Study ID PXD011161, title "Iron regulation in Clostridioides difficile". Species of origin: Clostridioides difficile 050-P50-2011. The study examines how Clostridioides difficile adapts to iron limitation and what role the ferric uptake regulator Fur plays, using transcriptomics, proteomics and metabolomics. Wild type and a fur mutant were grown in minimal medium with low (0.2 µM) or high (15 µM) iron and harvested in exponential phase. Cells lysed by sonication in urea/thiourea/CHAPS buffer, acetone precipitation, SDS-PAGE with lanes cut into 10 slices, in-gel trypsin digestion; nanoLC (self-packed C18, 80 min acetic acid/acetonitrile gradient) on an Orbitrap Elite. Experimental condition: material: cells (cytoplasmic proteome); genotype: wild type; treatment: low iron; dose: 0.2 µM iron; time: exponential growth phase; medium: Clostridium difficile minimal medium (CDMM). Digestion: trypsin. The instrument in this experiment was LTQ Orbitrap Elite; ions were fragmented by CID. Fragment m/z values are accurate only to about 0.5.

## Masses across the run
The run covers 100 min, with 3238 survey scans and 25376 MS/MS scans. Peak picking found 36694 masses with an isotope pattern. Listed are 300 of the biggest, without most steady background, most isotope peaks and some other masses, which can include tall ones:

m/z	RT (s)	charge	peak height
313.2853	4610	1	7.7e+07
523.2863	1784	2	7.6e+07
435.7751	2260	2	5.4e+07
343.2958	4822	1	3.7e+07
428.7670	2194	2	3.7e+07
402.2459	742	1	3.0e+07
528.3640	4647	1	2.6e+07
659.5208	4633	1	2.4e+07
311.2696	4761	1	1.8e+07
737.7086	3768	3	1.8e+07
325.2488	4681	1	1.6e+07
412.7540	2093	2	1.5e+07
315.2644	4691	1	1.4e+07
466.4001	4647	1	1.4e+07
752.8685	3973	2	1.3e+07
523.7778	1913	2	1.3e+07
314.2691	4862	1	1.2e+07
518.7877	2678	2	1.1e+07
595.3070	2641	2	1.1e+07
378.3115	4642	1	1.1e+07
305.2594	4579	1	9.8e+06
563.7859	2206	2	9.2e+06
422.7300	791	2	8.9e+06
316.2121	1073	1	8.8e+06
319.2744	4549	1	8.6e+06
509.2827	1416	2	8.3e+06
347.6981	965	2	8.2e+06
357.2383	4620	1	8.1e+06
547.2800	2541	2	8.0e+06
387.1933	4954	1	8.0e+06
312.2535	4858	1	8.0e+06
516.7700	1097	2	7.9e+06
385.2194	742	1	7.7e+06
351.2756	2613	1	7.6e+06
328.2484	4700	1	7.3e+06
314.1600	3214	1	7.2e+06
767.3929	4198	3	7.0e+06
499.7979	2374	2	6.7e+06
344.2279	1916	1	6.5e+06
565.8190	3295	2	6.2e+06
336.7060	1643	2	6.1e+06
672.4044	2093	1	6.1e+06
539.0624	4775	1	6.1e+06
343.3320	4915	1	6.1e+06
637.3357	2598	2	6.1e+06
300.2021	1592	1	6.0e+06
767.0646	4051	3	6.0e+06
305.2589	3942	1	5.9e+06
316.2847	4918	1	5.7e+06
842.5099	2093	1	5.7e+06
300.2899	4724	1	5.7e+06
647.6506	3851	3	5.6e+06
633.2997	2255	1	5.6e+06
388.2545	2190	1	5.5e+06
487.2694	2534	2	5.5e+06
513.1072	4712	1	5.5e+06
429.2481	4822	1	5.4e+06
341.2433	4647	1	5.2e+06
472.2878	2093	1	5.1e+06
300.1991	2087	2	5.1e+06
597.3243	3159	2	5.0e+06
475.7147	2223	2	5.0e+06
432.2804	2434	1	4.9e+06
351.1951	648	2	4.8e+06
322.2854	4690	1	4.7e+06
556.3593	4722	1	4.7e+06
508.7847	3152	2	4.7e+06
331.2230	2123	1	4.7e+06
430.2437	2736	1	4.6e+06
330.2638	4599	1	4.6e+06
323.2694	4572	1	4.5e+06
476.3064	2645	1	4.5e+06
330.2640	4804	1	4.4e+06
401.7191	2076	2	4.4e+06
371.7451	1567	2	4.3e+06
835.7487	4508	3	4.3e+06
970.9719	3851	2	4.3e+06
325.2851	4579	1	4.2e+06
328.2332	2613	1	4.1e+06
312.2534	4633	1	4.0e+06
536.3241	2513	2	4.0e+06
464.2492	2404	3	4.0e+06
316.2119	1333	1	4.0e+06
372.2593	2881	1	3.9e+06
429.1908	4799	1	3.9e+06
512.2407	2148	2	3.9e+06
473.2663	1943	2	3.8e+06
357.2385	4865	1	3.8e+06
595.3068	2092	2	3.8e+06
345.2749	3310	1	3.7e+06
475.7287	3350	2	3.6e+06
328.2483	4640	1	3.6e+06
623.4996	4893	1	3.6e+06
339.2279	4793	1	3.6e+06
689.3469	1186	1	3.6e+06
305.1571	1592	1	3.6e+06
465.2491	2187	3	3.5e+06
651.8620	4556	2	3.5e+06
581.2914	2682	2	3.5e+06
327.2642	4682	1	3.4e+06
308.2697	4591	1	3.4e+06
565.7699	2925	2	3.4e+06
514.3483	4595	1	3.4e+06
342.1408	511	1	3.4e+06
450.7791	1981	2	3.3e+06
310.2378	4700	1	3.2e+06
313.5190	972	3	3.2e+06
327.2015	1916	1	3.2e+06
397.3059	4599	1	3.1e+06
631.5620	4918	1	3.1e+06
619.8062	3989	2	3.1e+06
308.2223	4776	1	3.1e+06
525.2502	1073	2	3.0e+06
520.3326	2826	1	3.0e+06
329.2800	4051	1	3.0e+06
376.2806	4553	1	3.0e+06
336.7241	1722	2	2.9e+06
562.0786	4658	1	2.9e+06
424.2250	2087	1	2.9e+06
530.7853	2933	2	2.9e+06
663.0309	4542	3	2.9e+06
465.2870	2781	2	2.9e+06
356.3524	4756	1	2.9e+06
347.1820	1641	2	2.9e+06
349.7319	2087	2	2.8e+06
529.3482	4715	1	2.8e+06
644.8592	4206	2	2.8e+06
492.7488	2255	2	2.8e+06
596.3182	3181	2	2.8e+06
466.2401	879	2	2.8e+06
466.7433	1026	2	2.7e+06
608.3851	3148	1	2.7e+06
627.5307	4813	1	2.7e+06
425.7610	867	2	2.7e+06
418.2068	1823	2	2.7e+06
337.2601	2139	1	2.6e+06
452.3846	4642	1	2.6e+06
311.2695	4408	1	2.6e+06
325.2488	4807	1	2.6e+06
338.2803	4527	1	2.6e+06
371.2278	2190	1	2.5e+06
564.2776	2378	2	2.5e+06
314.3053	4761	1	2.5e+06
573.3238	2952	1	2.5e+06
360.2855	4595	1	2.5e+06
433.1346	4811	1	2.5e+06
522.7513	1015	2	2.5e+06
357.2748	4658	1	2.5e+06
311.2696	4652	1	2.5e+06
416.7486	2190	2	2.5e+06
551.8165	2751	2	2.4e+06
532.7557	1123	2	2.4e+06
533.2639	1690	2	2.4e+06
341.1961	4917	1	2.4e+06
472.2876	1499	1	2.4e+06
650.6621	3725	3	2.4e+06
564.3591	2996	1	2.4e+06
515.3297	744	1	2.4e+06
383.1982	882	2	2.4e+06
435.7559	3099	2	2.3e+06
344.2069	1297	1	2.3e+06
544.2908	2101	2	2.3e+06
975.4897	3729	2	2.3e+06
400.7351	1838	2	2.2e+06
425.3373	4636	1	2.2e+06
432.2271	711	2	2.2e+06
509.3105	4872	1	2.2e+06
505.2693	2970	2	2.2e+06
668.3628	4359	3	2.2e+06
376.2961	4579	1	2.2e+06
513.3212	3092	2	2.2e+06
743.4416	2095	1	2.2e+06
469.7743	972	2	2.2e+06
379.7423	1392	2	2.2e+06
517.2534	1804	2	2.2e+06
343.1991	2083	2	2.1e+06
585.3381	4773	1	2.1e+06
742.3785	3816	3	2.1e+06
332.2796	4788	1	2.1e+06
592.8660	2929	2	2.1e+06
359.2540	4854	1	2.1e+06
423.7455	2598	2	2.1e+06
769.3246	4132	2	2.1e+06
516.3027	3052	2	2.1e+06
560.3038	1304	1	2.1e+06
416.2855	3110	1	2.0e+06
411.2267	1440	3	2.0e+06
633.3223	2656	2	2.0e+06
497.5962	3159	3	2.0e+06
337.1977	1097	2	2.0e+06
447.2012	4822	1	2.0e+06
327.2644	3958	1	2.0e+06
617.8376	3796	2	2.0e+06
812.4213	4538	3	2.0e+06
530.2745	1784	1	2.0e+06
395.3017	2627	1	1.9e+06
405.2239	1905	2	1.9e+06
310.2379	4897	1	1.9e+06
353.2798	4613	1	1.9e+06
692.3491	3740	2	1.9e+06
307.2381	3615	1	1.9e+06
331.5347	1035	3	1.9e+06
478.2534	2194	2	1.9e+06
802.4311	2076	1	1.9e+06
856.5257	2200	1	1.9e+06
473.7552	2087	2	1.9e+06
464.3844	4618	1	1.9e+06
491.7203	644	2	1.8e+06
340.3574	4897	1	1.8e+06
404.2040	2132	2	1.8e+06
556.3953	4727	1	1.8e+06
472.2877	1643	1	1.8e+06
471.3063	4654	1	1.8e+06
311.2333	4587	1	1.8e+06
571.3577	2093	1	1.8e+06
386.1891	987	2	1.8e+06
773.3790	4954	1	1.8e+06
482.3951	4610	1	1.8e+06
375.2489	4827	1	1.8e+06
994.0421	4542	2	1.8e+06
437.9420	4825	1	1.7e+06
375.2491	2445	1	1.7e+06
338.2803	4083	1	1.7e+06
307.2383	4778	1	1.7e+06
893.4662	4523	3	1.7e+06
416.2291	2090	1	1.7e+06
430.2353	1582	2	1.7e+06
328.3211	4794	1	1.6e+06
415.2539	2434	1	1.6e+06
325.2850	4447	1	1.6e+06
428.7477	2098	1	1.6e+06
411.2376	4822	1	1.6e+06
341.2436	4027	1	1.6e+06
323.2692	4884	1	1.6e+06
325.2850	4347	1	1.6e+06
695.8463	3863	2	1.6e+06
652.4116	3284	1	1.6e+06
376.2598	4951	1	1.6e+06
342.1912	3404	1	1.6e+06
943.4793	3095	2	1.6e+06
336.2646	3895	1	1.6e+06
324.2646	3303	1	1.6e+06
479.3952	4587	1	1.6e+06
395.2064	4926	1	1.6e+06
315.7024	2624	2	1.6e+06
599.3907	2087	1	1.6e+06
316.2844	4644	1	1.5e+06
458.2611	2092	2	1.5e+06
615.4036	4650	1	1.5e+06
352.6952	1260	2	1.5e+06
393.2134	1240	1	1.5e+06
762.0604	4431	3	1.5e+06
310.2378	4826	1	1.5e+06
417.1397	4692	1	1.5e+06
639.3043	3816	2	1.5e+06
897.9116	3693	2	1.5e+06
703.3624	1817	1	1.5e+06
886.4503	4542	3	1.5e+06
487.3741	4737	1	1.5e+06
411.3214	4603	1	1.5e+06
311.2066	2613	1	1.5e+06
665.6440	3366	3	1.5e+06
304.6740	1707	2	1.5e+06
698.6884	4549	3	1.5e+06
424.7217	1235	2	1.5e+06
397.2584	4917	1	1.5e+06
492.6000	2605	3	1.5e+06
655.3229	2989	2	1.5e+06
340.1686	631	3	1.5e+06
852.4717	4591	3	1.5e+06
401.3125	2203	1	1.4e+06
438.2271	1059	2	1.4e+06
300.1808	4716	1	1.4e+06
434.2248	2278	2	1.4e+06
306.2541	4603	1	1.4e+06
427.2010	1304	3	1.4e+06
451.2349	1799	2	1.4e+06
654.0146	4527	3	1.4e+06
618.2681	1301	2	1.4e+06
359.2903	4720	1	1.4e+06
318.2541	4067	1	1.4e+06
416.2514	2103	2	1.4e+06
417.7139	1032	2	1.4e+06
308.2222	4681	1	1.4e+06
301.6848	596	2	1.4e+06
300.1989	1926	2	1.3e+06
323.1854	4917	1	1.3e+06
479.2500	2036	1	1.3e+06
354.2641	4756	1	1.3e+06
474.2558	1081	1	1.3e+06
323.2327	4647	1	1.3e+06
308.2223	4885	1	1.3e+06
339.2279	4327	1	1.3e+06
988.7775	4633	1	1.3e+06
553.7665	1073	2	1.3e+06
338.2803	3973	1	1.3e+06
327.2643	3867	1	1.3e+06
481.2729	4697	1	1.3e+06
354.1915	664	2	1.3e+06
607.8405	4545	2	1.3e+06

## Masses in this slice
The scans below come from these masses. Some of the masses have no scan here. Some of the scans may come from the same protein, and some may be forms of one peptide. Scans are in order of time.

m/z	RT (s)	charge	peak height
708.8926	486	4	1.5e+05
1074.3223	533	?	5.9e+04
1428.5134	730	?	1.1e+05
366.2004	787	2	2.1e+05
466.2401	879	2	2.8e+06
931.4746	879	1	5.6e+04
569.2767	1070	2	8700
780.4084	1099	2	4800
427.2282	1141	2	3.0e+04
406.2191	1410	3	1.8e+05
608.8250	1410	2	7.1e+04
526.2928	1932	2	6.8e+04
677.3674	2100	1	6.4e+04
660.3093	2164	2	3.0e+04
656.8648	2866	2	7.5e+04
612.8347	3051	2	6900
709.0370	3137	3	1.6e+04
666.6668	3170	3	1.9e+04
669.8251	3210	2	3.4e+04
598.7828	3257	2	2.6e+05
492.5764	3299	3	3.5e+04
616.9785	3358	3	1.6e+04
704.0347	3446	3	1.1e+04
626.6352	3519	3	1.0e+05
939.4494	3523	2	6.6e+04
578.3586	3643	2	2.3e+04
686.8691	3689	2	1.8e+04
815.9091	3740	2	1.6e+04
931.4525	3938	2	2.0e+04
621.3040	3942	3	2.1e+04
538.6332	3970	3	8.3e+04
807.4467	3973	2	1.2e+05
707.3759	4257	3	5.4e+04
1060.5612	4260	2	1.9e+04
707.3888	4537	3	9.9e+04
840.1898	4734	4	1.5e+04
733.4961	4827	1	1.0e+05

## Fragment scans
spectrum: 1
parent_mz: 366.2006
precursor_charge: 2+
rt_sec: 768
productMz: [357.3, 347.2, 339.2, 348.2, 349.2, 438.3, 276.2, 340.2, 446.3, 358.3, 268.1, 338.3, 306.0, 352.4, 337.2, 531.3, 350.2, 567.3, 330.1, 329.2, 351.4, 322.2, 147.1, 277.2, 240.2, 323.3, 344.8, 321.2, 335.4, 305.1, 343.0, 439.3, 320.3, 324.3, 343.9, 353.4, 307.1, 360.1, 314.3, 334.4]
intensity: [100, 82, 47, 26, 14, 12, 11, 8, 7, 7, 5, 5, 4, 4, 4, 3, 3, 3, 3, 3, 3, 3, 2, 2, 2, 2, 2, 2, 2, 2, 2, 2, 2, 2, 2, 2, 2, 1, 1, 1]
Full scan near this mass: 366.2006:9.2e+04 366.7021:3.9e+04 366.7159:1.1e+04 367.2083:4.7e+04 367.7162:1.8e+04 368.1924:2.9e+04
Proposed sequence: EGVVAEK, probability 95%
Protein: Transporter, Major Facilitator Superfamily (MFS) (dtpT_2, A0AB74R4Q3)
Peak identities: 147.1 = y1; 268.1 = b3-H2O; 276.2 = y2; 329.2 = y3-H2O; 330.1 = y3-NH3; 347.2 = y3; 357.3 = precursor-H2O^2; 438.3 = b5-H2O; 439.3 = b5-H2O iso1; 446.3 = y4; 567.3 = b6-H2O

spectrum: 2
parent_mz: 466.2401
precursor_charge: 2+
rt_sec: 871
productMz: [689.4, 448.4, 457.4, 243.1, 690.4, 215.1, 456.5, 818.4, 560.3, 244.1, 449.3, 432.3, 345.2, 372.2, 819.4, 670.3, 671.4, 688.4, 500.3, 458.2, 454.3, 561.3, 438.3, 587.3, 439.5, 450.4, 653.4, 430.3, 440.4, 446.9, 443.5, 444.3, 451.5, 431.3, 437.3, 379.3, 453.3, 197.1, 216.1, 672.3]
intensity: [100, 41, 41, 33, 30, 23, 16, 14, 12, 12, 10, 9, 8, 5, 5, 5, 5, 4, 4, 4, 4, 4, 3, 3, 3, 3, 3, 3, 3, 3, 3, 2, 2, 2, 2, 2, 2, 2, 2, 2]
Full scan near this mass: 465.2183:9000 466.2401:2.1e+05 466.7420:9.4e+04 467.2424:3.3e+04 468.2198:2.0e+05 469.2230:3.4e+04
Proposed sequence: LEEQSTPK, probability 99%
Protein: Probable membrane transporter protein (SAMEA1710456_01502, A0AAX3GYX8)
Peak identities: 215.1 = a2; 243.1 = b2; 345.2 = y3; 372.2 = b3; 432.3 = y4; 457.4 = precursor-H2O^2; 500.3 = b4; 560.3 = y5; 561.3 = y5 iso1; 587.3 = b5; 670.3 = b6-H2O; 688.4 = b6; 689.4 = y6; 690.4 = y6 iso1; 818.4 = y7; 819.4 = y7 iso1

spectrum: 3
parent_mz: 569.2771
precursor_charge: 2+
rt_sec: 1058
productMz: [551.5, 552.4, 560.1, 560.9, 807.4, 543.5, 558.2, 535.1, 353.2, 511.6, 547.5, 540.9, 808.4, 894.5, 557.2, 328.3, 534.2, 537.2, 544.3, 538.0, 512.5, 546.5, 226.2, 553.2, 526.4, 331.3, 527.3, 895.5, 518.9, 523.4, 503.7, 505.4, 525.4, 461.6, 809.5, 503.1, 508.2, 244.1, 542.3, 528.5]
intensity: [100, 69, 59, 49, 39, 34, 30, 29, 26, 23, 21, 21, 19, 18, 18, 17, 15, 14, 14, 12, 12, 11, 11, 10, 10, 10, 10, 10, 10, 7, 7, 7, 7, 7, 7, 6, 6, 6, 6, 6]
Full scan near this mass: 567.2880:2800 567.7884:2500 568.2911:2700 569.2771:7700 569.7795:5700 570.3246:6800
Proposed sequence: DKSPLTSM[+15.9949]DK, probability 90%
Protein: Transporter, Major Facilitator Superfamily (MFS) (dtpT_2, A0AB74R4Q3)
Peak identities: 226.2 = b2-H2O; 331.3 = b3; 523.4 = b5-H2O; 560.1 = precursor-H2O^2; 807.4 = y7; 808.4 = y7 iso1; 894.5 = y8; 895.5 = y8 iso1

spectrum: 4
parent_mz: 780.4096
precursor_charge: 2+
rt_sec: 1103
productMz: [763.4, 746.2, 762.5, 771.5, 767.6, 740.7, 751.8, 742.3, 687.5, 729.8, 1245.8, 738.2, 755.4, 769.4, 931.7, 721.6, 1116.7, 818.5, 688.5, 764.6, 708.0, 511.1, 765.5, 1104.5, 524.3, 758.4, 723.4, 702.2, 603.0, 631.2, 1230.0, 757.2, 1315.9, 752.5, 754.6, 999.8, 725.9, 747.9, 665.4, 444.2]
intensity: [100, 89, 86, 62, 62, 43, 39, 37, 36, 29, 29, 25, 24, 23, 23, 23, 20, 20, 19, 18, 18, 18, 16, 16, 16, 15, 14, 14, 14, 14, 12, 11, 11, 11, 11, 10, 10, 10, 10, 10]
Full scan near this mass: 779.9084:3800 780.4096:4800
Proposed sequence: ANKEGKLEEQSTPK picked at isotope +1, probability 99%
Protein: Probable membrane transporter protein (SAMEA1710456_01502, A0AAX3GYX8)
Peak identities: 687.5 = y12^2; 723.4 = b7-H2O; 818.5 = y7; 931.7 = y8; 999.8 = b9; 1116.7 = y10; 1245.8 = y11; 1315.9 = b12

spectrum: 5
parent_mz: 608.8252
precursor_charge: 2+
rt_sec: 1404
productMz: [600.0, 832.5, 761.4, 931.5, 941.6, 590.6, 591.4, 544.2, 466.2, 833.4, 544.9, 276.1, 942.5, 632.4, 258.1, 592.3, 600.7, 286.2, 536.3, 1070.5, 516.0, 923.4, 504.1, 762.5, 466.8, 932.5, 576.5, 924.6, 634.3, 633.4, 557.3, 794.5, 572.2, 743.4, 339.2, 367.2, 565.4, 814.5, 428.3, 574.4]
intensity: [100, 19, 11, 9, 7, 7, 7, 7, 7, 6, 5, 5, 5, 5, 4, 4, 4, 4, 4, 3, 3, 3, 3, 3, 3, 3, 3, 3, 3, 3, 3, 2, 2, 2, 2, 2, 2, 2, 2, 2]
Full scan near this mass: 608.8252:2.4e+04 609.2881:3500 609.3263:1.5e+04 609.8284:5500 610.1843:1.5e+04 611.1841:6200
Compared with scan 1, the neutral mass is about 485.25 Da heavier. Shared peaks include scan 1's y2. Shifted by that mass: that scan's y1 to 632.4 (y5 here), y3 to 832.5 (y7 here), y4 to 931.5 (y8 here).
Proposed sequence: EGVVAEKVEEK, probability 99%
Protein: Transporter, Major Facilitator Superfamily (MFS) (dtpT_2, A0AB74R4Q3)
Peak identities: 276.1 = y2; 286.2 = b3; 367.2 = b4-H2O; 428.3 = a5; 516.0 = y9^2; 557.3 = a6; 600.0 = precursor-H2O^2; 632.4 = y5; 743.4 = y6-H2O; 761.4 = y6; 762.5 = y6 iso1; 794.5 = b8-H2O; 814.5 = y7-H2O; 832.5 = y7; 833.4 = y7 iso1; 923.4 = b9-H2O; 931.5 = y8; 932.5 = y8 iso1; 941.6 = b9; 942.5 = b9 iso1; 1070.5 = b10

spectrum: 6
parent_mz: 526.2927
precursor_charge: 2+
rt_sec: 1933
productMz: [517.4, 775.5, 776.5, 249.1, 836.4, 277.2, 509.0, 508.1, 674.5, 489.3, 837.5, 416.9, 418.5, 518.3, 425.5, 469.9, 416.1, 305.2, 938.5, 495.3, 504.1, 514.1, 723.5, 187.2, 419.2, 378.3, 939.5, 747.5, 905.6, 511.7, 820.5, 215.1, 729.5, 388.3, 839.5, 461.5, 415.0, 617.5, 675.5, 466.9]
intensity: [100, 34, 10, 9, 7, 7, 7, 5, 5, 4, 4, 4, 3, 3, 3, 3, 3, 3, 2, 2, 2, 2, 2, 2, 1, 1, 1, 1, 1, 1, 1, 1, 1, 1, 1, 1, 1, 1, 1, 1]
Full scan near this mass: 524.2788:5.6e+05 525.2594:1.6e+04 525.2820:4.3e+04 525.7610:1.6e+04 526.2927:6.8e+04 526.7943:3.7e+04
Proposed sequence: IYTNAALSAK, probability 99%
Protein: Putative pilin protein (BN1095_610041, A0A069ANN2)
Peak identities: 249.1 = a2; 277.2 = b2; 305.2 = y3; 418.5 = y4; 469.9 = y9^2; 489.3 = y5; 517.4 = precursor-H2O^2; 674.5 = y7; 675.5 = y7 iso1; 775.5 = y8; 776.5 = y8 iso1; 905.6 = b9; 938.5 = y9; 939.5 = y9 iso1

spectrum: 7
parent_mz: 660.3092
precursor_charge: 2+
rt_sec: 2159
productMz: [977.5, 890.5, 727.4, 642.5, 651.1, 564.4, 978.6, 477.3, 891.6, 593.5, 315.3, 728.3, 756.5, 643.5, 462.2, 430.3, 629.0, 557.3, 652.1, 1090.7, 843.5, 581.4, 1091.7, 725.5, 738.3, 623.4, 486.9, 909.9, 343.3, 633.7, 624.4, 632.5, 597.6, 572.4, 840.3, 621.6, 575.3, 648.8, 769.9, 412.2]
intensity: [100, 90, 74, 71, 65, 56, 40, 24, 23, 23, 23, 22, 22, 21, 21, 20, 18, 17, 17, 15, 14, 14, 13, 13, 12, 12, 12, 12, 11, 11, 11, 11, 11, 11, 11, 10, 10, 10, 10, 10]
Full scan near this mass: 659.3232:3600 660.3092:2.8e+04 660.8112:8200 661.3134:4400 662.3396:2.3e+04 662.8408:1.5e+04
Proposed sequence: SAALSYYSDTNK, probability 99%
Protein: Putative pilin protein (BN1095_610041, A0A069ANN2)
Peak identities: 315.3 = a4; 343.3 = b4; 412.2 = b5-H2O; 430.3 = b5; 477.3 = y4; 564.4 = y5; 581.4 = y10^2; 593.5 = b6; 651.1 = precursor-H2O^2; 727.4 = y6; 728.3 = y6 iso1; 756.5 = b7; 843.5 = b8; 890.5 = y7; 891.6 = y7 iso1; 977.5 = y8; 978.6 = y8 iso1; 1090.7 = y9; 1091.7 = y9 iso1

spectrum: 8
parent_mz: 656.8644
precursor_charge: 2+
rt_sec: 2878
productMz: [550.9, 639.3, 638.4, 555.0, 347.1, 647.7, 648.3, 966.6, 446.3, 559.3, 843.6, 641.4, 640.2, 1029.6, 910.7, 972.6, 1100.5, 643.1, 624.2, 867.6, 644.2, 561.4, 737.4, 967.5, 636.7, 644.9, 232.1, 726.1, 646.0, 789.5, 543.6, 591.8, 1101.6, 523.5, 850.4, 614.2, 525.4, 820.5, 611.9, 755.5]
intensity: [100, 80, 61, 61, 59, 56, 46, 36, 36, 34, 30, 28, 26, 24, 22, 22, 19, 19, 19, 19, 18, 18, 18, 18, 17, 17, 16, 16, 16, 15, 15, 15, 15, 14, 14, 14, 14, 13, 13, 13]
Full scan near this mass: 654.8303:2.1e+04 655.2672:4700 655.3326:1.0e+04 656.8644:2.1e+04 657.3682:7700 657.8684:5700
Proposed sequence: LVAGEGNILVN[+0.9840]GR, probability 98%
Protein: Small ribosomal subunit protein uS9 (rpsI, Q18CJ5)
Peak identities: 232.1 = y2; 347.1 = y3; 446.3 = y4; 550.9 = y11^2; 559.3 = y5; 641.4 = b7; 647.7 = precursor-H2O^2; 737.4 = b8-NH3; 843.6 = y8; 850.4 = b9-NH3; 867.6 = b9; 966.6 = b10; 967.5 = b10 iso1; 972.6 = y9; 1029.6 = y10; 1100.5 = y11; 1101.6 = y11 iso1

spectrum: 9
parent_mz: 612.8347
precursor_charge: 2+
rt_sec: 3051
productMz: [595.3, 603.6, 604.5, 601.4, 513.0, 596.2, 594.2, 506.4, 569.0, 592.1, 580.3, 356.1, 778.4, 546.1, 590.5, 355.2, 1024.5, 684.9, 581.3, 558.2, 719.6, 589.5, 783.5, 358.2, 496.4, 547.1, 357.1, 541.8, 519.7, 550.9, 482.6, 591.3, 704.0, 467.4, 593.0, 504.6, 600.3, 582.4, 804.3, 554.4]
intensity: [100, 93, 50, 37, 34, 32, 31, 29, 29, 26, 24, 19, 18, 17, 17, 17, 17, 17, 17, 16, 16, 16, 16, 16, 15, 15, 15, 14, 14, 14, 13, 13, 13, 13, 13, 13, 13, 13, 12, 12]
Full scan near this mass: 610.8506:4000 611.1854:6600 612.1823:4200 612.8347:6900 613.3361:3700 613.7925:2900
Proposed sequence: unidentified

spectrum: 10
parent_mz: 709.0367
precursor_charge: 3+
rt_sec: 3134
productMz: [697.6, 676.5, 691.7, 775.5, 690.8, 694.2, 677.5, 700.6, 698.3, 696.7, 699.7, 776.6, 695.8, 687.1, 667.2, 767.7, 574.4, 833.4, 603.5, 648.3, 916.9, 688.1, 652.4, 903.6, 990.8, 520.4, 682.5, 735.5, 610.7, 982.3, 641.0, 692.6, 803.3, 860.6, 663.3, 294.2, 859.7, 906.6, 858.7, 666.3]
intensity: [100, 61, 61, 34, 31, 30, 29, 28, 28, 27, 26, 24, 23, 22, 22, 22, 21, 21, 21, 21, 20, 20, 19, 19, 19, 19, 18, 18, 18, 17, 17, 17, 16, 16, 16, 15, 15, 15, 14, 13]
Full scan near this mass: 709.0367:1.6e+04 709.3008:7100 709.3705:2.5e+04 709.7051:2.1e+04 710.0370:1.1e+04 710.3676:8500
Proposed sequence: KFVSTLVQDSNGNSQLIM[+15.9949]K, probability 99%
Protein: Magnesium-transporting ATPase, P-type 1 (mgtA1, Q180M4)
Peak identities: 294.2 = y2; 520.4 = y4; 610.7 = b11^2; 648.3 = y5; 676.5 = b6; 677.5 = b6 iso1; 687.1 = b13-H2O^2; 695.8 = b13^2; 735.5 = y6; 775.5 = b7; 803.3 = b15^2; 903.6 = b8; 906.6 = y8

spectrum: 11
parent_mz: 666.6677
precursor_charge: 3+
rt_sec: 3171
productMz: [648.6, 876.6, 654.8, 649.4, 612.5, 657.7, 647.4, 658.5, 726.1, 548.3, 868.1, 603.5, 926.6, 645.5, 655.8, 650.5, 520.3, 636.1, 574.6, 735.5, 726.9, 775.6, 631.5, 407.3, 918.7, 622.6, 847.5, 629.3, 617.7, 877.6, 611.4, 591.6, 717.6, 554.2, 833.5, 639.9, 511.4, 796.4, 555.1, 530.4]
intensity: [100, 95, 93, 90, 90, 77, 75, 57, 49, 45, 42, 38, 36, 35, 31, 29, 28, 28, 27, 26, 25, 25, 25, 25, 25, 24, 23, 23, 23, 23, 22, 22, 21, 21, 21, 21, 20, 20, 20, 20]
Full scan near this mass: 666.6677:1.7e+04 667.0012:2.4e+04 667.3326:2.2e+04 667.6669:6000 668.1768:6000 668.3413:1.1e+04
Relative to scan 10, the neutral mass is about 127.11 Da lighter. Recurring here: scan 10's y4, y5 and y6.
Proposed sequence: FVSTLVQDSN[+0.9840]GNSQLIM[+15.9949]K, probability 65% / FVSTLVQDSNGN[+0.9840]SQLIM[+15.9949]K, probability 30%
Protein: Magnesium-transporting ATPase, P-type 1 (mgtA1, Q180M4)
Peak identities for the leading candidate: 407.3 = y3; 511.4 = y9^2; 520.3 = y4; 530.4 = b5-H2O; 548.3 = b5; 612.5 = y11^2; 631.5 = y5-NH3; 647.4 = b6; 648.6 = y5; 726.1 = y13^2; 735.5 = y6; 775.6 = b7; 796.4 = b15^2; 876.6 = y16^2

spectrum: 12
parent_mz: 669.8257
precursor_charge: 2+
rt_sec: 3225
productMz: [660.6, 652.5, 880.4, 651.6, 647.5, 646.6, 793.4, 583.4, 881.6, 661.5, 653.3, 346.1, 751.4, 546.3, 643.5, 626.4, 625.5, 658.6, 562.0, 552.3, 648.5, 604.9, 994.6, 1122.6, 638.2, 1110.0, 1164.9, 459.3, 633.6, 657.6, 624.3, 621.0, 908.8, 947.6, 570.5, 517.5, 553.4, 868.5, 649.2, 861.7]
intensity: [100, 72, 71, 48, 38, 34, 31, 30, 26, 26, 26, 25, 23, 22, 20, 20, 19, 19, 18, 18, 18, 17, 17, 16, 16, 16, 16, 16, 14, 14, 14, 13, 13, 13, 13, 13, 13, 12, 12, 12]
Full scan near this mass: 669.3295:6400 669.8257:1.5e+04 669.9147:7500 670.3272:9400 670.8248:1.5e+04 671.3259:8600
Proposed sequence: SEEISFEDAALK, probability 99%
Protein: Peptidylprolyl isomerase (KRQ00_000484, A0A9P3YMC0)
Peak identities: 346.1 = b3; 459.3 = b4; 546.3 = b5; 562.0 = y10^2; 626.4 = y11^2; 646.6 = y6; 660.6 = precursor-H2O^2; 793.4 = y7; 880.4 = y8; 881.6 = y8 iso1; 1122.6 = y10

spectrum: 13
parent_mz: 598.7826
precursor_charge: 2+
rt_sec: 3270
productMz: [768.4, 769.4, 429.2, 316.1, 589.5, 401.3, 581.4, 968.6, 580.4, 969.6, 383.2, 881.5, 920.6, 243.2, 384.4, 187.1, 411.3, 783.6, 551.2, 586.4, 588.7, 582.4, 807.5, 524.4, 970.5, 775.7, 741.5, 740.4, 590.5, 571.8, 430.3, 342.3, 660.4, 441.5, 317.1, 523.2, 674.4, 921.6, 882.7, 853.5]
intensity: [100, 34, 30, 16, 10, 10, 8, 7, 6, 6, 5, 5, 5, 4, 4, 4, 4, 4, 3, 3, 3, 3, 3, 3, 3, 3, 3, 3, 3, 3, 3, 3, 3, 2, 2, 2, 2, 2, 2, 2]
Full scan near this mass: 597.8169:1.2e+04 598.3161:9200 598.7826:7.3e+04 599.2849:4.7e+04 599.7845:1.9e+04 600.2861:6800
Proposed sequence: ADEIPFDYAR, probability 90%
Protein: Magnesium-transporting ATPase, P-type 1 (mgtA1, Q180M4)
Peak identities: 187.1 = b2; 316.1 = b3; 401.3 = a4; 411.3 = b4-H2O; 429.2 = b4; 430.3 = b4 iso1; 441.5 = y7^2; 524.4 = y4; 589.5 = precursor-H2O^2; 768.4 = y6; 769.4 = y6 iso1; 881.5 = y7; 882.7 = y7 iso1

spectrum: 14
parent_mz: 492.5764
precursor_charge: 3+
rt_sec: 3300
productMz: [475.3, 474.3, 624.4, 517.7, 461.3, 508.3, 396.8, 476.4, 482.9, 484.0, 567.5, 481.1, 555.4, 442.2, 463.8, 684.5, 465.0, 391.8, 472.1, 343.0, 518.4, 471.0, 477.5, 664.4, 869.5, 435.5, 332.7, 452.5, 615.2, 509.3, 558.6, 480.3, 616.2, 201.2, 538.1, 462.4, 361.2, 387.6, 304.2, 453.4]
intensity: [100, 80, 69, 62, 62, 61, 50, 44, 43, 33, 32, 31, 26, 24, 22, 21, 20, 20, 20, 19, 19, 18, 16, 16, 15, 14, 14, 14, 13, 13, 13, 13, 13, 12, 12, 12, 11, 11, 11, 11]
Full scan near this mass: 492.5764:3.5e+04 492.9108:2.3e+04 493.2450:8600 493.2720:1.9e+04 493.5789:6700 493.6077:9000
Proposed sequence: DLNVLEQGVM[+15.9949]EGR, probability 99%
Protein: Magnesium-transporting ATPase, P-type 1 (mgtA1, Q180M4)
Peak identities: 201.2 = a2; 304.2 = y5^2; 332.7 = y6^2; 343.0 = b6^2 or b3; 361.2 = y3; 396.8 = y7^2; 435.5 = b8^2; 442.2 = b4; 461.3 = y8^2; 508.3 = y4; 509.3 = y4 iso1; 517.7 = y9^2; 555.4 = b5; 558.6 = b10^2 or y10-H2O^2; 567.5 = y10^2; 624.4 = y11^2; 664.4 = y6; 684.5 = b6; 869.5 = b8

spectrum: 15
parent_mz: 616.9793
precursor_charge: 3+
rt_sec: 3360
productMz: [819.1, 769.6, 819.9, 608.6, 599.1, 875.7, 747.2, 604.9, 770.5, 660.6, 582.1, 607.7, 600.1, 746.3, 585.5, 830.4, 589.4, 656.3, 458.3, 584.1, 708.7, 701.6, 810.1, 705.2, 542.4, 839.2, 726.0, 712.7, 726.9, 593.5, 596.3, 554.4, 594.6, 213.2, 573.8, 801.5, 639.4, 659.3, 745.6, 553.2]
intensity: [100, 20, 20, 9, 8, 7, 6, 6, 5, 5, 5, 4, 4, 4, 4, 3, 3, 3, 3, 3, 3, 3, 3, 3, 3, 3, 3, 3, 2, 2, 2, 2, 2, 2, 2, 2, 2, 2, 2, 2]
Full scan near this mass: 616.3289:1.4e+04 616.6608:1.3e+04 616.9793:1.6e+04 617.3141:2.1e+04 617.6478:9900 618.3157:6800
Proposed sequence: VLVSMIEDDNLEKDTK, probability 90%
Protein: CPBP family intramembrane metalloprotease (KRQ00_003295, A0A9P3WWK0)
Peak identities: 213.2 = b2; 726.0 = y12^2; 769.6 = y13^2; 801.5 = b14^2; 819.1 = y14^2

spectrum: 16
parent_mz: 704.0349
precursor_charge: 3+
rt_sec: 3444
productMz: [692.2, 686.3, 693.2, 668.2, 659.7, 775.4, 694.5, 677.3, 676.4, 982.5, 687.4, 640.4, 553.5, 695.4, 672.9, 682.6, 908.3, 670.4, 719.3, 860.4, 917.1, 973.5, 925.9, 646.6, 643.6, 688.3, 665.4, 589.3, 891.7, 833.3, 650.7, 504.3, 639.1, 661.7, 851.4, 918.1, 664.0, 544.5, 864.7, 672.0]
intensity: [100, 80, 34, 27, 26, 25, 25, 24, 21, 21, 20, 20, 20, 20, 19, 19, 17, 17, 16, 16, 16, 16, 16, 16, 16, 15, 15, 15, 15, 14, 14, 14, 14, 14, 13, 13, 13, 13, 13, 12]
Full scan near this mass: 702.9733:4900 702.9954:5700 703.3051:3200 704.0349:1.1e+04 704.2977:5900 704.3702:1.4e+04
Proposed sequence: KFVSTLVQDSN[+0.9840]GNSQLIMK, probability 65% / KFVSTLVQDSNGN[+0.9840]SQLIMK, probability 25%
Protein: Magnesium-transporting ATPase, P-type 1 (mgtA1, Q180M4)
Peak identities for the leading candidate: 504.3 = y4; 553.5 = b10^2; 668.2 = y12^2; 676.4 = b6; 719.3 = y6; 775.4 = b7; 833.3 = y7; 860.4 = b16^2; 917.1 = b17^2; 982.5 = b18^2 or y18-H2O^2

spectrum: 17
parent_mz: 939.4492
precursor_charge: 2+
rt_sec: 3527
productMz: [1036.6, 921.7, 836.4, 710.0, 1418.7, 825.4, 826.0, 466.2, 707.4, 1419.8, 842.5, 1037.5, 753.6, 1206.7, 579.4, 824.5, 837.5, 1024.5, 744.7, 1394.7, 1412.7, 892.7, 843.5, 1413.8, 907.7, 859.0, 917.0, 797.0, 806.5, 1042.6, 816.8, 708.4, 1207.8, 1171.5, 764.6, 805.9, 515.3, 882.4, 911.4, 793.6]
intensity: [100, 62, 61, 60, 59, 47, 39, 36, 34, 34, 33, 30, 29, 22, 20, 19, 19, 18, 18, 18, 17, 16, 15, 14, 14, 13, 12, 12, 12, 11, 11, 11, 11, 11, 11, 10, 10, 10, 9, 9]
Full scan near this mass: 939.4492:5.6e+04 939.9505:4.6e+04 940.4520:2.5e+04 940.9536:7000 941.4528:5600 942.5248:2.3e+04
Proposed sequence: DIGSSPDGLSIEQIGSM[+15.9949]R, probability 99%
Protein: Magnesium-transporting ATPase, P-type 1 (mgtA1, Q180M4)
Peak identities: 466.2 = y4; 579.4 = y5; 707.4 = y6; 708.4 = y6 iso1; 710.0 = y13^2; 753.6 = y14^2; 797.0 = y15^2; 824.5 = b9-H2O; 825.4 = y16^2; 836.4 = y7; 837.5 = y7 iso1; 842.5 = b9; 843.5 = b9 iso1; 911.4 = b10-H2O; 1024.5 = b11-H2O; 1036.6 = y9; 1037.5 = y9 iso1; 1042.6 = b11; 1171.5 = b12; 1206.7 = y11; 1207.8 = y11 iso1; 1394.7 = b14-H2O; 1412.7 = b14; 1413.8 = b14 iso1; 1418.7 = y13; 1419.8 = y13 iso1

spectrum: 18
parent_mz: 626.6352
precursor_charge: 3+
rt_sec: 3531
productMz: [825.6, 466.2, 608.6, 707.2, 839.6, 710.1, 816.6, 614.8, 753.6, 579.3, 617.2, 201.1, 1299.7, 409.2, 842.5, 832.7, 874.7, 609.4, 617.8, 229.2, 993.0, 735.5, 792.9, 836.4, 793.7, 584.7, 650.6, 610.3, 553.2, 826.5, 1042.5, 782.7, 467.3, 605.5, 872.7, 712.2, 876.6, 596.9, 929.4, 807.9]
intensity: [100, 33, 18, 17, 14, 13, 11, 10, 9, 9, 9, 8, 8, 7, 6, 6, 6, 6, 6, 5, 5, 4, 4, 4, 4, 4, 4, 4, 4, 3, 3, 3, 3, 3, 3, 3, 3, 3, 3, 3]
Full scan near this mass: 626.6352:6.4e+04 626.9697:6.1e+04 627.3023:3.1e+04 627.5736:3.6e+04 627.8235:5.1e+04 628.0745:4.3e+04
The same neutral mass as scan 17, at another charge and at about the same time. The peaks in common include that scan's b9, b11, y4, y5, y7, y13^2, y14^2 and y16^2.
Proposed sequence: DIGSSPDGLSIEQIGSM[+15.9949]R, probability 99%
Protein: Magnesium-transporting ATPase, P-type 1 (mgtA1, Q180M4)
Peak identities: 201.1 = a2; 229.2 = b2; 409.2 = y3; 466.2 = y4; 467.3 = y4 iso1; 579.3 = y5; 650.6 = b13^2; 707.2 = b14^2 or y6; 710.1 = y13^2; 735.5 = b15^2; 753.6 = y14^2; 816.6 = y16-H2O^2; 825.6 = y16^2; 836.4 = y7; 842.5 = b9; 929.4 = b10; 1042.5 = b11; 1299.7 = b13

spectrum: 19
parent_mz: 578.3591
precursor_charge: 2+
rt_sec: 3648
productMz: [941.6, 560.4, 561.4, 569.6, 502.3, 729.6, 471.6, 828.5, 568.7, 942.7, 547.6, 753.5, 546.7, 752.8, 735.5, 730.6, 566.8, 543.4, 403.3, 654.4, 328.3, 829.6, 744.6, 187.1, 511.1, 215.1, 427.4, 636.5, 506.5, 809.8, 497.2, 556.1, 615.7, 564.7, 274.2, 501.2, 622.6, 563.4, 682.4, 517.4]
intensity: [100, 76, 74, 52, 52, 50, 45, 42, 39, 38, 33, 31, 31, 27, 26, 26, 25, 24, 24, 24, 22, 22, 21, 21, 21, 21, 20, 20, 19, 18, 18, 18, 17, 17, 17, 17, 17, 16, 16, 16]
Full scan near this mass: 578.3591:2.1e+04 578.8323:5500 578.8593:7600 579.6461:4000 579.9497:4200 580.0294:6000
Proposed sequence: TIIVNIVEVR, probability 99%
Protein: Small ribosomal subunit protein uS3 (rpsC, Q18CG5)
Peak identities: 187.1 = a2; 215.1 = b2; 274.2 = y2; 328.3 = b3; 403.3 = y3; 427.4 = b4; 471.6 = y8^2; 502.3 = y4; 569.6 = precursor-H2O^2; 636.5 = b6-H2O; 654.4 = b6; 729.6 = y6; 730.6 = y6 iso1; 735.5 = b7-H2O; 753.5 = b7; 828.5 = y7; 829.6 = y7 iso1; 941.6 = y8; 942.7 = y8 iso1

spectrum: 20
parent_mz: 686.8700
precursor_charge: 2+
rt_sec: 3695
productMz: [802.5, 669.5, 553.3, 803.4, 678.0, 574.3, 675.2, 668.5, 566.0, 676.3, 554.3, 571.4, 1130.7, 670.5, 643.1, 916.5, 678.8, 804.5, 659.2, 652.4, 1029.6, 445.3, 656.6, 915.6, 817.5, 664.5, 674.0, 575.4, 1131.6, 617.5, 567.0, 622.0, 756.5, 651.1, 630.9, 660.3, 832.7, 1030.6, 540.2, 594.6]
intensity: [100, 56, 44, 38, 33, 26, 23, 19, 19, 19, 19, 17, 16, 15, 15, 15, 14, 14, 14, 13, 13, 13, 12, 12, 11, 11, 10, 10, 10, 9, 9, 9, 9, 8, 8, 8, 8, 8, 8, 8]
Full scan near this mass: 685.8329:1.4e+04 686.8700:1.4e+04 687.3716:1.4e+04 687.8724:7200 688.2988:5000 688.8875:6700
Proposed sequence: EITNIDIENALK, probability 99%
Protein: Peptidylprolyl isomerase (KRQ00_000484, A0A9P3YMC0)
Peak identities: 445.3 = y4; 553.3 = b5-H2O; 566.0 = y10^2; 571.4 = b5; 574.3 = y5; 575.4 = y5 iso1; 668.5 = b6-H2O; 678.0 = precursor-H2O^2; 802.5 = y7; 803.4 = y7 iso1; 915.6 = y8; 1029.6 = y9; 1030.6 = y9 iso1; 1130.7 = y10; 1131.6 = y10 iso1

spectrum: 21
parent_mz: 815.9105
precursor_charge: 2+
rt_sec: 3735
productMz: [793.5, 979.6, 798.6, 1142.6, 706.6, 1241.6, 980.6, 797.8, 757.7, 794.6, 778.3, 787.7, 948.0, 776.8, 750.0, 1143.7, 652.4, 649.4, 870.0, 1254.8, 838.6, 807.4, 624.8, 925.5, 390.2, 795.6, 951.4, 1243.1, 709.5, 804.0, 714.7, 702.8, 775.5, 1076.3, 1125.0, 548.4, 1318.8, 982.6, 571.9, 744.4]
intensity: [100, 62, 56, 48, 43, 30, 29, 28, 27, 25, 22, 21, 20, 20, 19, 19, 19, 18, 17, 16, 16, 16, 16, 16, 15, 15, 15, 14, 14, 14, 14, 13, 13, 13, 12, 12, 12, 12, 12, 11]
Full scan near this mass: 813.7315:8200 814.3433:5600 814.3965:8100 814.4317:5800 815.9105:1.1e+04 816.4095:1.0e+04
Proposed sequence: IYIVYWSGTGNTEK, probability 99%
Protein: Flavodoxin (KRQ00_000160, A0A9P3WTD9)
Peak identities: 390.2 = b3; 548.4 = y5; 571.9 = y10^2; 649.4 = y6; 652.4 = b5; 706.6 = y7; 775.5 = y8-H2O; 793.5 = y8; 794.6 = y8 iso1; 838.6 = b6; 925.5 = b7; 979.6 = y9; 980.6 = y9 iso1; 982.6 = b8; 1142.6 = y10; 1143.7 = y10 iso1; 1241.6 = y11; 1254.8 = b11

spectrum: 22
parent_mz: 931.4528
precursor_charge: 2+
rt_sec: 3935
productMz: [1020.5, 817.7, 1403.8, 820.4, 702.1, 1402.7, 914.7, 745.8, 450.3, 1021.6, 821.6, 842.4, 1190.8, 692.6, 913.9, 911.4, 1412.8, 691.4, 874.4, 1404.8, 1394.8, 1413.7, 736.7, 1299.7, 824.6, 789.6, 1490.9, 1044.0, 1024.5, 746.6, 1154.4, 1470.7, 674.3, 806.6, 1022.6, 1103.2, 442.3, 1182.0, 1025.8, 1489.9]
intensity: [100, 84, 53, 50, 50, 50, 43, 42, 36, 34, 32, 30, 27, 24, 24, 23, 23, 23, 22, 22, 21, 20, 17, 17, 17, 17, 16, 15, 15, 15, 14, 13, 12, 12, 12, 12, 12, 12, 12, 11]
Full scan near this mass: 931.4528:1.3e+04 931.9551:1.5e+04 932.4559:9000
Relative to scan 18, the neutral mass is about 15.99 Da lighter. Shared peaks include scan 18's b9 and b13. Shifted by that mass, divided by the ion's charge: that scan's y4 to 450.3, y7 to 820.4, y13^2 to 702.1, y14^2 to 745.8, y16^2 to 817.7.
Proposed sequence: DIGSSPDGLSIEQIGSMR, probability 99%
Protein: Magnesium-transporting ATPase, P-type 1 (mgtA1, Q180M4)
Peak identities: 442.3 = b5-H2O; 450.3 = y4; 674.3 = y6-NH3; 691.4 = y6; 702.1 = y13^2; 745.8 = y14^2; 817.7 = y16^2; 820.4 = y7; 821.6 = y7 iso1; 842.4 = b9; 911.4 = b10-H2O; 1020.5 = y9; 1021.6 = y9 iso1; 1024.5 = b11-H2O; 1190.8 = y11; 1299.7 = b13; 1394.8 = b14-H2O; 1402.7 = y13; 1403.8 = y13 iso1; 1412.8 = b14; 1413.7 = b14 iso1; 1489.9 = y14

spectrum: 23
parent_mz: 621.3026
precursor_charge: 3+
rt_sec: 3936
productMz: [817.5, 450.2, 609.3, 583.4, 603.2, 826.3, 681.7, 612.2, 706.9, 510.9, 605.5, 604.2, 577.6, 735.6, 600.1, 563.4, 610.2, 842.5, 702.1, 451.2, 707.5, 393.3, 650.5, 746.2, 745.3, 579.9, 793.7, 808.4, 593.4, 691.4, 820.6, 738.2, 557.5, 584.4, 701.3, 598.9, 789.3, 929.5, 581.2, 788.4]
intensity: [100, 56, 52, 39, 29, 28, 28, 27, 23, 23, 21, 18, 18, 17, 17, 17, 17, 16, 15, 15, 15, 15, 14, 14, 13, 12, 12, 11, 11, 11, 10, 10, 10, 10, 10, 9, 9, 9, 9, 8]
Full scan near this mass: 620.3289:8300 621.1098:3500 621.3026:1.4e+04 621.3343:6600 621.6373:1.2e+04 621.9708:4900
Same neutral mass as scan 22, at another charge and at about the same time. Shared peaks include scan 22's b9, y4, y6, y7, y13^2 and y16^2.
Proposed sequence: DIGSSPDGLSIEQIGSMR, probability 99%
Protein: Magnesium-transporting ATPase, P-type 1 (mgtA1, Q180M4)
Peak identities: 393.3 = y3; 450.2 = y4; 451.2 = y4 iso1; 510.9 = y9^2; 563.4 = y5; 650.5 = b13^2; 691.4 = y6; 702.1 = y13^2; 706.9 = b14^2; 735.6 = b15^2; 789.3 = y15^2; 817.5 = y16^2; 820.6 = y7; 842.5 = b9; 929.5 = b10

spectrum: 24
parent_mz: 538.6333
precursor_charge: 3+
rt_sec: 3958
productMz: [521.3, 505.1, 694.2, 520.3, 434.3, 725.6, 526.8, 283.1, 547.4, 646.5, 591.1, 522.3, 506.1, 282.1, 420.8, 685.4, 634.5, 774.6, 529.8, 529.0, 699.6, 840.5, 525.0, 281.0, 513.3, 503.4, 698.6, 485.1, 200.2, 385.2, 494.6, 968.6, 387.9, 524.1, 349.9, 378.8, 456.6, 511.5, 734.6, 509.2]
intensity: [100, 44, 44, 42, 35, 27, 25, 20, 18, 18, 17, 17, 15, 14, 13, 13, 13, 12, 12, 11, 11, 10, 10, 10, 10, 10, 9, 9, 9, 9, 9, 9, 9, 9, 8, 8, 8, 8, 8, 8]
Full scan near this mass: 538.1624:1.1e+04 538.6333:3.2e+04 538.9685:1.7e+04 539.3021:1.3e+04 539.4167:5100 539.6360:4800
Proposed sequence: NIGNIGEAAQVLSTVK, probability 90%
Protein: Membrane protein (SAMEA1710456_02525, A0AAX3H1C7)
Peak identities: 200.2 = a2; 349.9 = b7^2; 385.2 = b8^2; 387.9 = y7^2; 420.8 = b9^2; 434.3 = y4; 485.1 = b10^2; 547.4 = y5; 591.1 = b12^2; 634.5 = b13^2; 646.5 = y6; 694.2 = y14^2; 725.6 = b15-H2O^2; 734.6 = b15^2; 774.6 = y7; 840.5 = b9; 968.6 = b10

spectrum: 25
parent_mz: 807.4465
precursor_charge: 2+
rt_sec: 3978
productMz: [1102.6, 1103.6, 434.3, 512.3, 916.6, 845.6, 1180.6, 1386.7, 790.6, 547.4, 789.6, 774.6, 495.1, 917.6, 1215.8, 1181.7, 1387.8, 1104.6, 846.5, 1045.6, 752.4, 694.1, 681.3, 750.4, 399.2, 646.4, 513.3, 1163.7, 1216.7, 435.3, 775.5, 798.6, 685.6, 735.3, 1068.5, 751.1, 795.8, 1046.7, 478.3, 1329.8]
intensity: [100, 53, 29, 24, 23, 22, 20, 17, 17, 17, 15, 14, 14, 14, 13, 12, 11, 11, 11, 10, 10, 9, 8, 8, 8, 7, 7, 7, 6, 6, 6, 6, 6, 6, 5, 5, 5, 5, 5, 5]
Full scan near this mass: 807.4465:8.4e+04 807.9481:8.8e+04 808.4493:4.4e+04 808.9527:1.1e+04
The same neutral mass as scan 24, at another charge and at about the same time. The peaks in common include that scan's y4, y5, y6, y7 and y14^2.
Proposed sequence: NIGNIGEAAQVLSTVK, probability 99%
Protein: Membrane protein (SAMEA1710456_02525, A0AAX3H1C7)
Peak identities: 399.2 = b4; 434.3 = y4; 435.3 = y4 iso1; 512.3 = b5; 513.3 = b5 iso1; 547.4 = y5; 646.4 = y6; 681.3 = b7-NH3; 694.1 = y14^2; 750.4 = y15^2; 752.4 = b8-NH3; 774.6 = y7; 775.5 = y7 iso1; 798.6 = precursor-H2O^2; 845.6 = y8; 846.5 = y8 iso1; 916.6 = y9; 917.6 = y9 iso1; 1045.6 = y10; 1046.7 = y10 iso1; 1102.6 = y11; 1103.6 = y11 iso1; 1163.7 = b12-NH3; 1180.6 = b12; 1181.7 = b12 iso1; 1215.8 = y12; 1216.7 = y12 iso1; 1329.8 = y13; 1386.7 = y14; 1387.8 = y14 iso1

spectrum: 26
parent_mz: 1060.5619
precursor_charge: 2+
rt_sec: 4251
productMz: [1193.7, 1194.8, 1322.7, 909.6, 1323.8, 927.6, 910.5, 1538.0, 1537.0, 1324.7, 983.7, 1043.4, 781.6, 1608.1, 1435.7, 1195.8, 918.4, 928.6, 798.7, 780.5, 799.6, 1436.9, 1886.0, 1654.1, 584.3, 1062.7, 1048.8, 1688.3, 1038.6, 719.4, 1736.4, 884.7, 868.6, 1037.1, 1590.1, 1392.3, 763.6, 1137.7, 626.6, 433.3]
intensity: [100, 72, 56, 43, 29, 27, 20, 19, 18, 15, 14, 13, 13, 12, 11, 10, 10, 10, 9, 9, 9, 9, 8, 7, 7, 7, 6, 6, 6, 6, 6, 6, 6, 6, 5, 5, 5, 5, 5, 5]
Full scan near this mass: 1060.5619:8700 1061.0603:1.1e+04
Proposed sequence: GLDVQATLEPITYSTVDVAK, probability 99%
Protein: CPBP family intramembrane metalloprotease (KRQ00_003295, A0A9P3WWK0)
Peak identities: 584.3 = b6; 719.4 = y7; 780.5 = b8-H2O; 781.6 = b8-NH3; 798.7 = b8; 868.6 = y16^2; 909.6 = b9-H2O; 918.4 = y17^2; 927.6 = b9; 928.6 = b9 iso1; 983.7 = y9; 1137.7 = b11; 1193.7 = y11; 1194.8 = y11 iso1; 1322.7 = y12; 1323.8 = y12 iso1; 1435.7 = y13; 1537.0 = y14; 1538.0 = y14 iso1; 1608.1 = y15; 1886.0 = b18-NH3

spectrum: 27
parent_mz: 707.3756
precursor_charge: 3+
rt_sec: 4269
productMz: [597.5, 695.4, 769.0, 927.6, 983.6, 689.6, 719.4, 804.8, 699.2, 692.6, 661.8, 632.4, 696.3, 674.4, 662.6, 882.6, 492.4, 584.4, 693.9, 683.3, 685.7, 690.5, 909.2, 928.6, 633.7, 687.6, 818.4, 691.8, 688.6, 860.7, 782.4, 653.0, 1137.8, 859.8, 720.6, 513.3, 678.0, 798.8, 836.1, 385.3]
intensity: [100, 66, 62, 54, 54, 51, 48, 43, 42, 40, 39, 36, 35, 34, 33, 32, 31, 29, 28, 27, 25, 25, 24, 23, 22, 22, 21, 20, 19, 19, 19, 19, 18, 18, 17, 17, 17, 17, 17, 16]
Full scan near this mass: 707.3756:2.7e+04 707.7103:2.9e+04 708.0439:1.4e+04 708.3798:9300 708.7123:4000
The same neutral mass as scan 26, in a different charge state and at about the same time. Shared peaks include that scan's b6, b8, b9, b11, y7 and y9.
Proposed sequence: GLDVQATLEPITYSTVDVAK, probability 99%
Protein: CPBP family intramembrane metalloprotease (KRQ00_003295, A0A9P3WWK0)
Peak identities: 385.3 = b4; 492.4 = y9^2; 584.4 = b6; 597.5 = y11^2; 632.4 = y6; 653.0 = y12-H2O^2; 661.8 = y12^2; 685.7 = b7; 692.6 = b13-H2O^2; 719.4 = y7; 720.6 = y7 iso1; 769.0 = y14^2; 798.8 = b8; 804.8 = y15^2; 836.1 = b16-H2O^2; 859.8 = y16-H2O^2; 882.6 = y8; 909.2 = y17-H2O^2; 927.6 = b9; 928.6 = b9 iso1; 983.6 = y9; 1137.8 = b11

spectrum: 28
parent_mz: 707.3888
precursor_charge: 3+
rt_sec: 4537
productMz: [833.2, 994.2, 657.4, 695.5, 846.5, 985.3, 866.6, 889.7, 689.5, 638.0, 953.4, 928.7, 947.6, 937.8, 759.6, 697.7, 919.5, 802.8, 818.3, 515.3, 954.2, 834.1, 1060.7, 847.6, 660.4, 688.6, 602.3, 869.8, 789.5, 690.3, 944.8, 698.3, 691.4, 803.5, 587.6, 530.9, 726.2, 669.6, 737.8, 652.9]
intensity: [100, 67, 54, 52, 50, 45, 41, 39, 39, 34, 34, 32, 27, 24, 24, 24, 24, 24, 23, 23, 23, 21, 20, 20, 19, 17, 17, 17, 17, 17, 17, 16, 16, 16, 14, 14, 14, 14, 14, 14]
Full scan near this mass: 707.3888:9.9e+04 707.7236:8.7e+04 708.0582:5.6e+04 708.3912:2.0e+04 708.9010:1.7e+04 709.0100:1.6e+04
Proposed sequence: ITDLFISQAAITGESAILEK, probability 45% / ITDLFISQAAITGESAIIEK, probability 45%
Protein: Magnesium-transporting ATPase, P-type 1 (mgtA1, Q180M4)
Peak identities for the leading candidate: 530.9 = y10^2 or b10^2; 587.6 = b11^2; 638.0 = b12^2; 660.4 = y6; 789.5 = y7; 846.5 = y8; 847.6 = y8 iso1; 866.6 = b17^2; 944.8 = y18-H2O^2; 947.6 = y9; 953.4 = y18^2; 1060.7 = y10 or b10

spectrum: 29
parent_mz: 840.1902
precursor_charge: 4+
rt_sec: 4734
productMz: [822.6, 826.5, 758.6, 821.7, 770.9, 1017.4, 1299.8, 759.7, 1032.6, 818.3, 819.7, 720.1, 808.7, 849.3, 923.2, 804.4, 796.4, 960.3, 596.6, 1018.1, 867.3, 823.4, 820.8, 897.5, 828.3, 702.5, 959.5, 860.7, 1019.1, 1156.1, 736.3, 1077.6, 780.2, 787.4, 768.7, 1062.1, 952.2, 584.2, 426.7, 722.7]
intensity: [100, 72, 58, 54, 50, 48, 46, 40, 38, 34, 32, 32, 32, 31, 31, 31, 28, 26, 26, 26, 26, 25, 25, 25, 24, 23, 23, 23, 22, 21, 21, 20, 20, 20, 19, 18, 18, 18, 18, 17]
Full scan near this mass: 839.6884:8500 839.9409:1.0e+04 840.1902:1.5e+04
Proposed sequence: no reliable match

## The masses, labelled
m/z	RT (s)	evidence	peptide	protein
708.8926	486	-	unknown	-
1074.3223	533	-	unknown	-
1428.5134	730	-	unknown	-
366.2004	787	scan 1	EGVVAEK	Transporter, Major Facilitator Superfamily (MFS) (A0AB74R4Q3)
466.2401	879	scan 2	LEEQSTPK	Probable membrane transporter protein (A0AAX3GYX8)
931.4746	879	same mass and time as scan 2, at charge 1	LEEQSTPK	Probable membrane transporter protein (A0AAX3GYX8)
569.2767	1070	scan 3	DKSPLTSM[+15.9949]DK	Transporter, Major Facilitator Superfamily (MFS) (A0AB74R4Q3)
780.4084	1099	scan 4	ANKEGKLEEQSTPK picked at isotope +1	Probable membrane transporter protein (A0AAX3GYX8)
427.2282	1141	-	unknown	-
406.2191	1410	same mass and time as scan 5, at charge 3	EGVVAEKVEEK	Transporter, Major Facilitator Superfamily (MFS) (A0AB74R4Q3)
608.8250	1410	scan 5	EGVVAEKVEEK	Transporter, Major Facilitator Superfamily (MFS) (A0AB74R4Q3)
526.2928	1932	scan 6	IYTNAALSAK	Putative pilin protein (A0A069ANN2)
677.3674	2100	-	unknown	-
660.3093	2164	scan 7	SAALSYYSDTNK	Putative pilin protein (A0A069ANN2)
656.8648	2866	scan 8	LVAGEGNILVN[+0.9840]GR	rpsI
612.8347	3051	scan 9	unknown	-
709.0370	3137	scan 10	KFVSTLVQDSNGNSQLIM[+15.9949]K	mgtA1
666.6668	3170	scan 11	FVSTLVQDSN[+0.9840]GNSQLIM[+15.9949]K (site uncertain)	mgtA1
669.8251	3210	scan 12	SEEISFEDAALK	Peptidylprolyl isomerase (A0A9P3YMC0)
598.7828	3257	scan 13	ADEIPFDYAR	mgtA1
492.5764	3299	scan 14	DLNVLEQGVM[+15.9949]EGR	mgtA1
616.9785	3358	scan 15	VLVSMIEDDNLEKDTK	CPBP family intramembrane metalloprotease (A0A9P3WWK0)
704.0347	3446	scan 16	KFVSTLVQDSN[+0.9840]GNSQLIMK (site uncertain)	mgtA1
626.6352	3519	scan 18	DIGSSPDGLSIEQIGSM[+15.9949]R	mgtA1
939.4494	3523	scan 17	DIGSSPDGLSIEQIGSM[+15.9949]R	mgtA1
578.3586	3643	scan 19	TIIVNIVEVR	rpsC
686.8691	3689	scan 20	EITNIDIENALK	Peptidylprolyl isomerase (A0A9P3YMC0)
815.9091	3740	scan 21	IYIVYWSGTGNTEK	Flavodoxin (A0A9P3WTD9)
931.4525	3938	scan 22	DIGSSPDGLSIEQIGSMR	mgtA1
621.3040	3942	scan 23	DIGSSPDGLSIEQIGSMR	mgtA1
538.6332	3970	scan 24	NIGNIGEAAQVLSTVK	Membrane protein (A0AAX3H1C7)
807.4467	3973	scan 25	NIGNIGEAAQVLSTVK	Membrane protein (A0AAX3H1C7)
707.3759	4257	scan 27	GLDVQATLEPITYSTVDVAK	CPBP family intramembrane metalloprotease (A0A9P3WWK0)
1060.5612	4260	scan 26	GLDVQATLEPITYSTVDVAK	CPBP family intramembrane metalloprotease (A0A9P3WWK0)
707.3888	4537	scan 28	ITDLFISQAAITGESAILEK (I or L uncertain)	mgtA1
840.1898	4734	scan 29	unknown	-
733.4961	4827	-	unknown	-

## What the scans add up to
- Scans 1, 3 and 5: 3 peptides of Transporter, Major Facilitator Superfamily (MFS) (dtpT_2, A0AB74R4Q3). These scans cover residues 216-236 of its 451 residues.
- Scans 2 and 4: 2 peptides of Probable membrane transporter protein (SAMEA1710456_01502, A0AAX3GYX8). These scans cover residues 27-40 of its 293 residues.
- Scans 6 and 7: 2 peptides of Putative pilin protein (BN1095_610041, A0A069ANN2). These scans cover residues 54-65 and 135-144 of its 171 residues.
- Scans 10, 11, 13, 14, 16, 17, 18, 22, 23 and 28: 6 peptides of Magnesium-transporting ATPase, P-type 1 (mgtA1, Q180M4). These scans cover residues 25-42, 174-193, 414-442 and 650-662 of its 887 residues.
- Scans 12 and 20: 2 peptides of Peptidylprolyl isomerase (KRQ00_000484, A0A9P3YMC0). These scans cover residues 13-24 and 138-149 of its 251 residues.
- Scans 15, 26 and 27: 2 peptides of CPBP family intramembrane metalloprotease (KRQ00_003295, A0A9P3WWK0). These scans cover residues 69-84 and 163-182 of its 686 residues.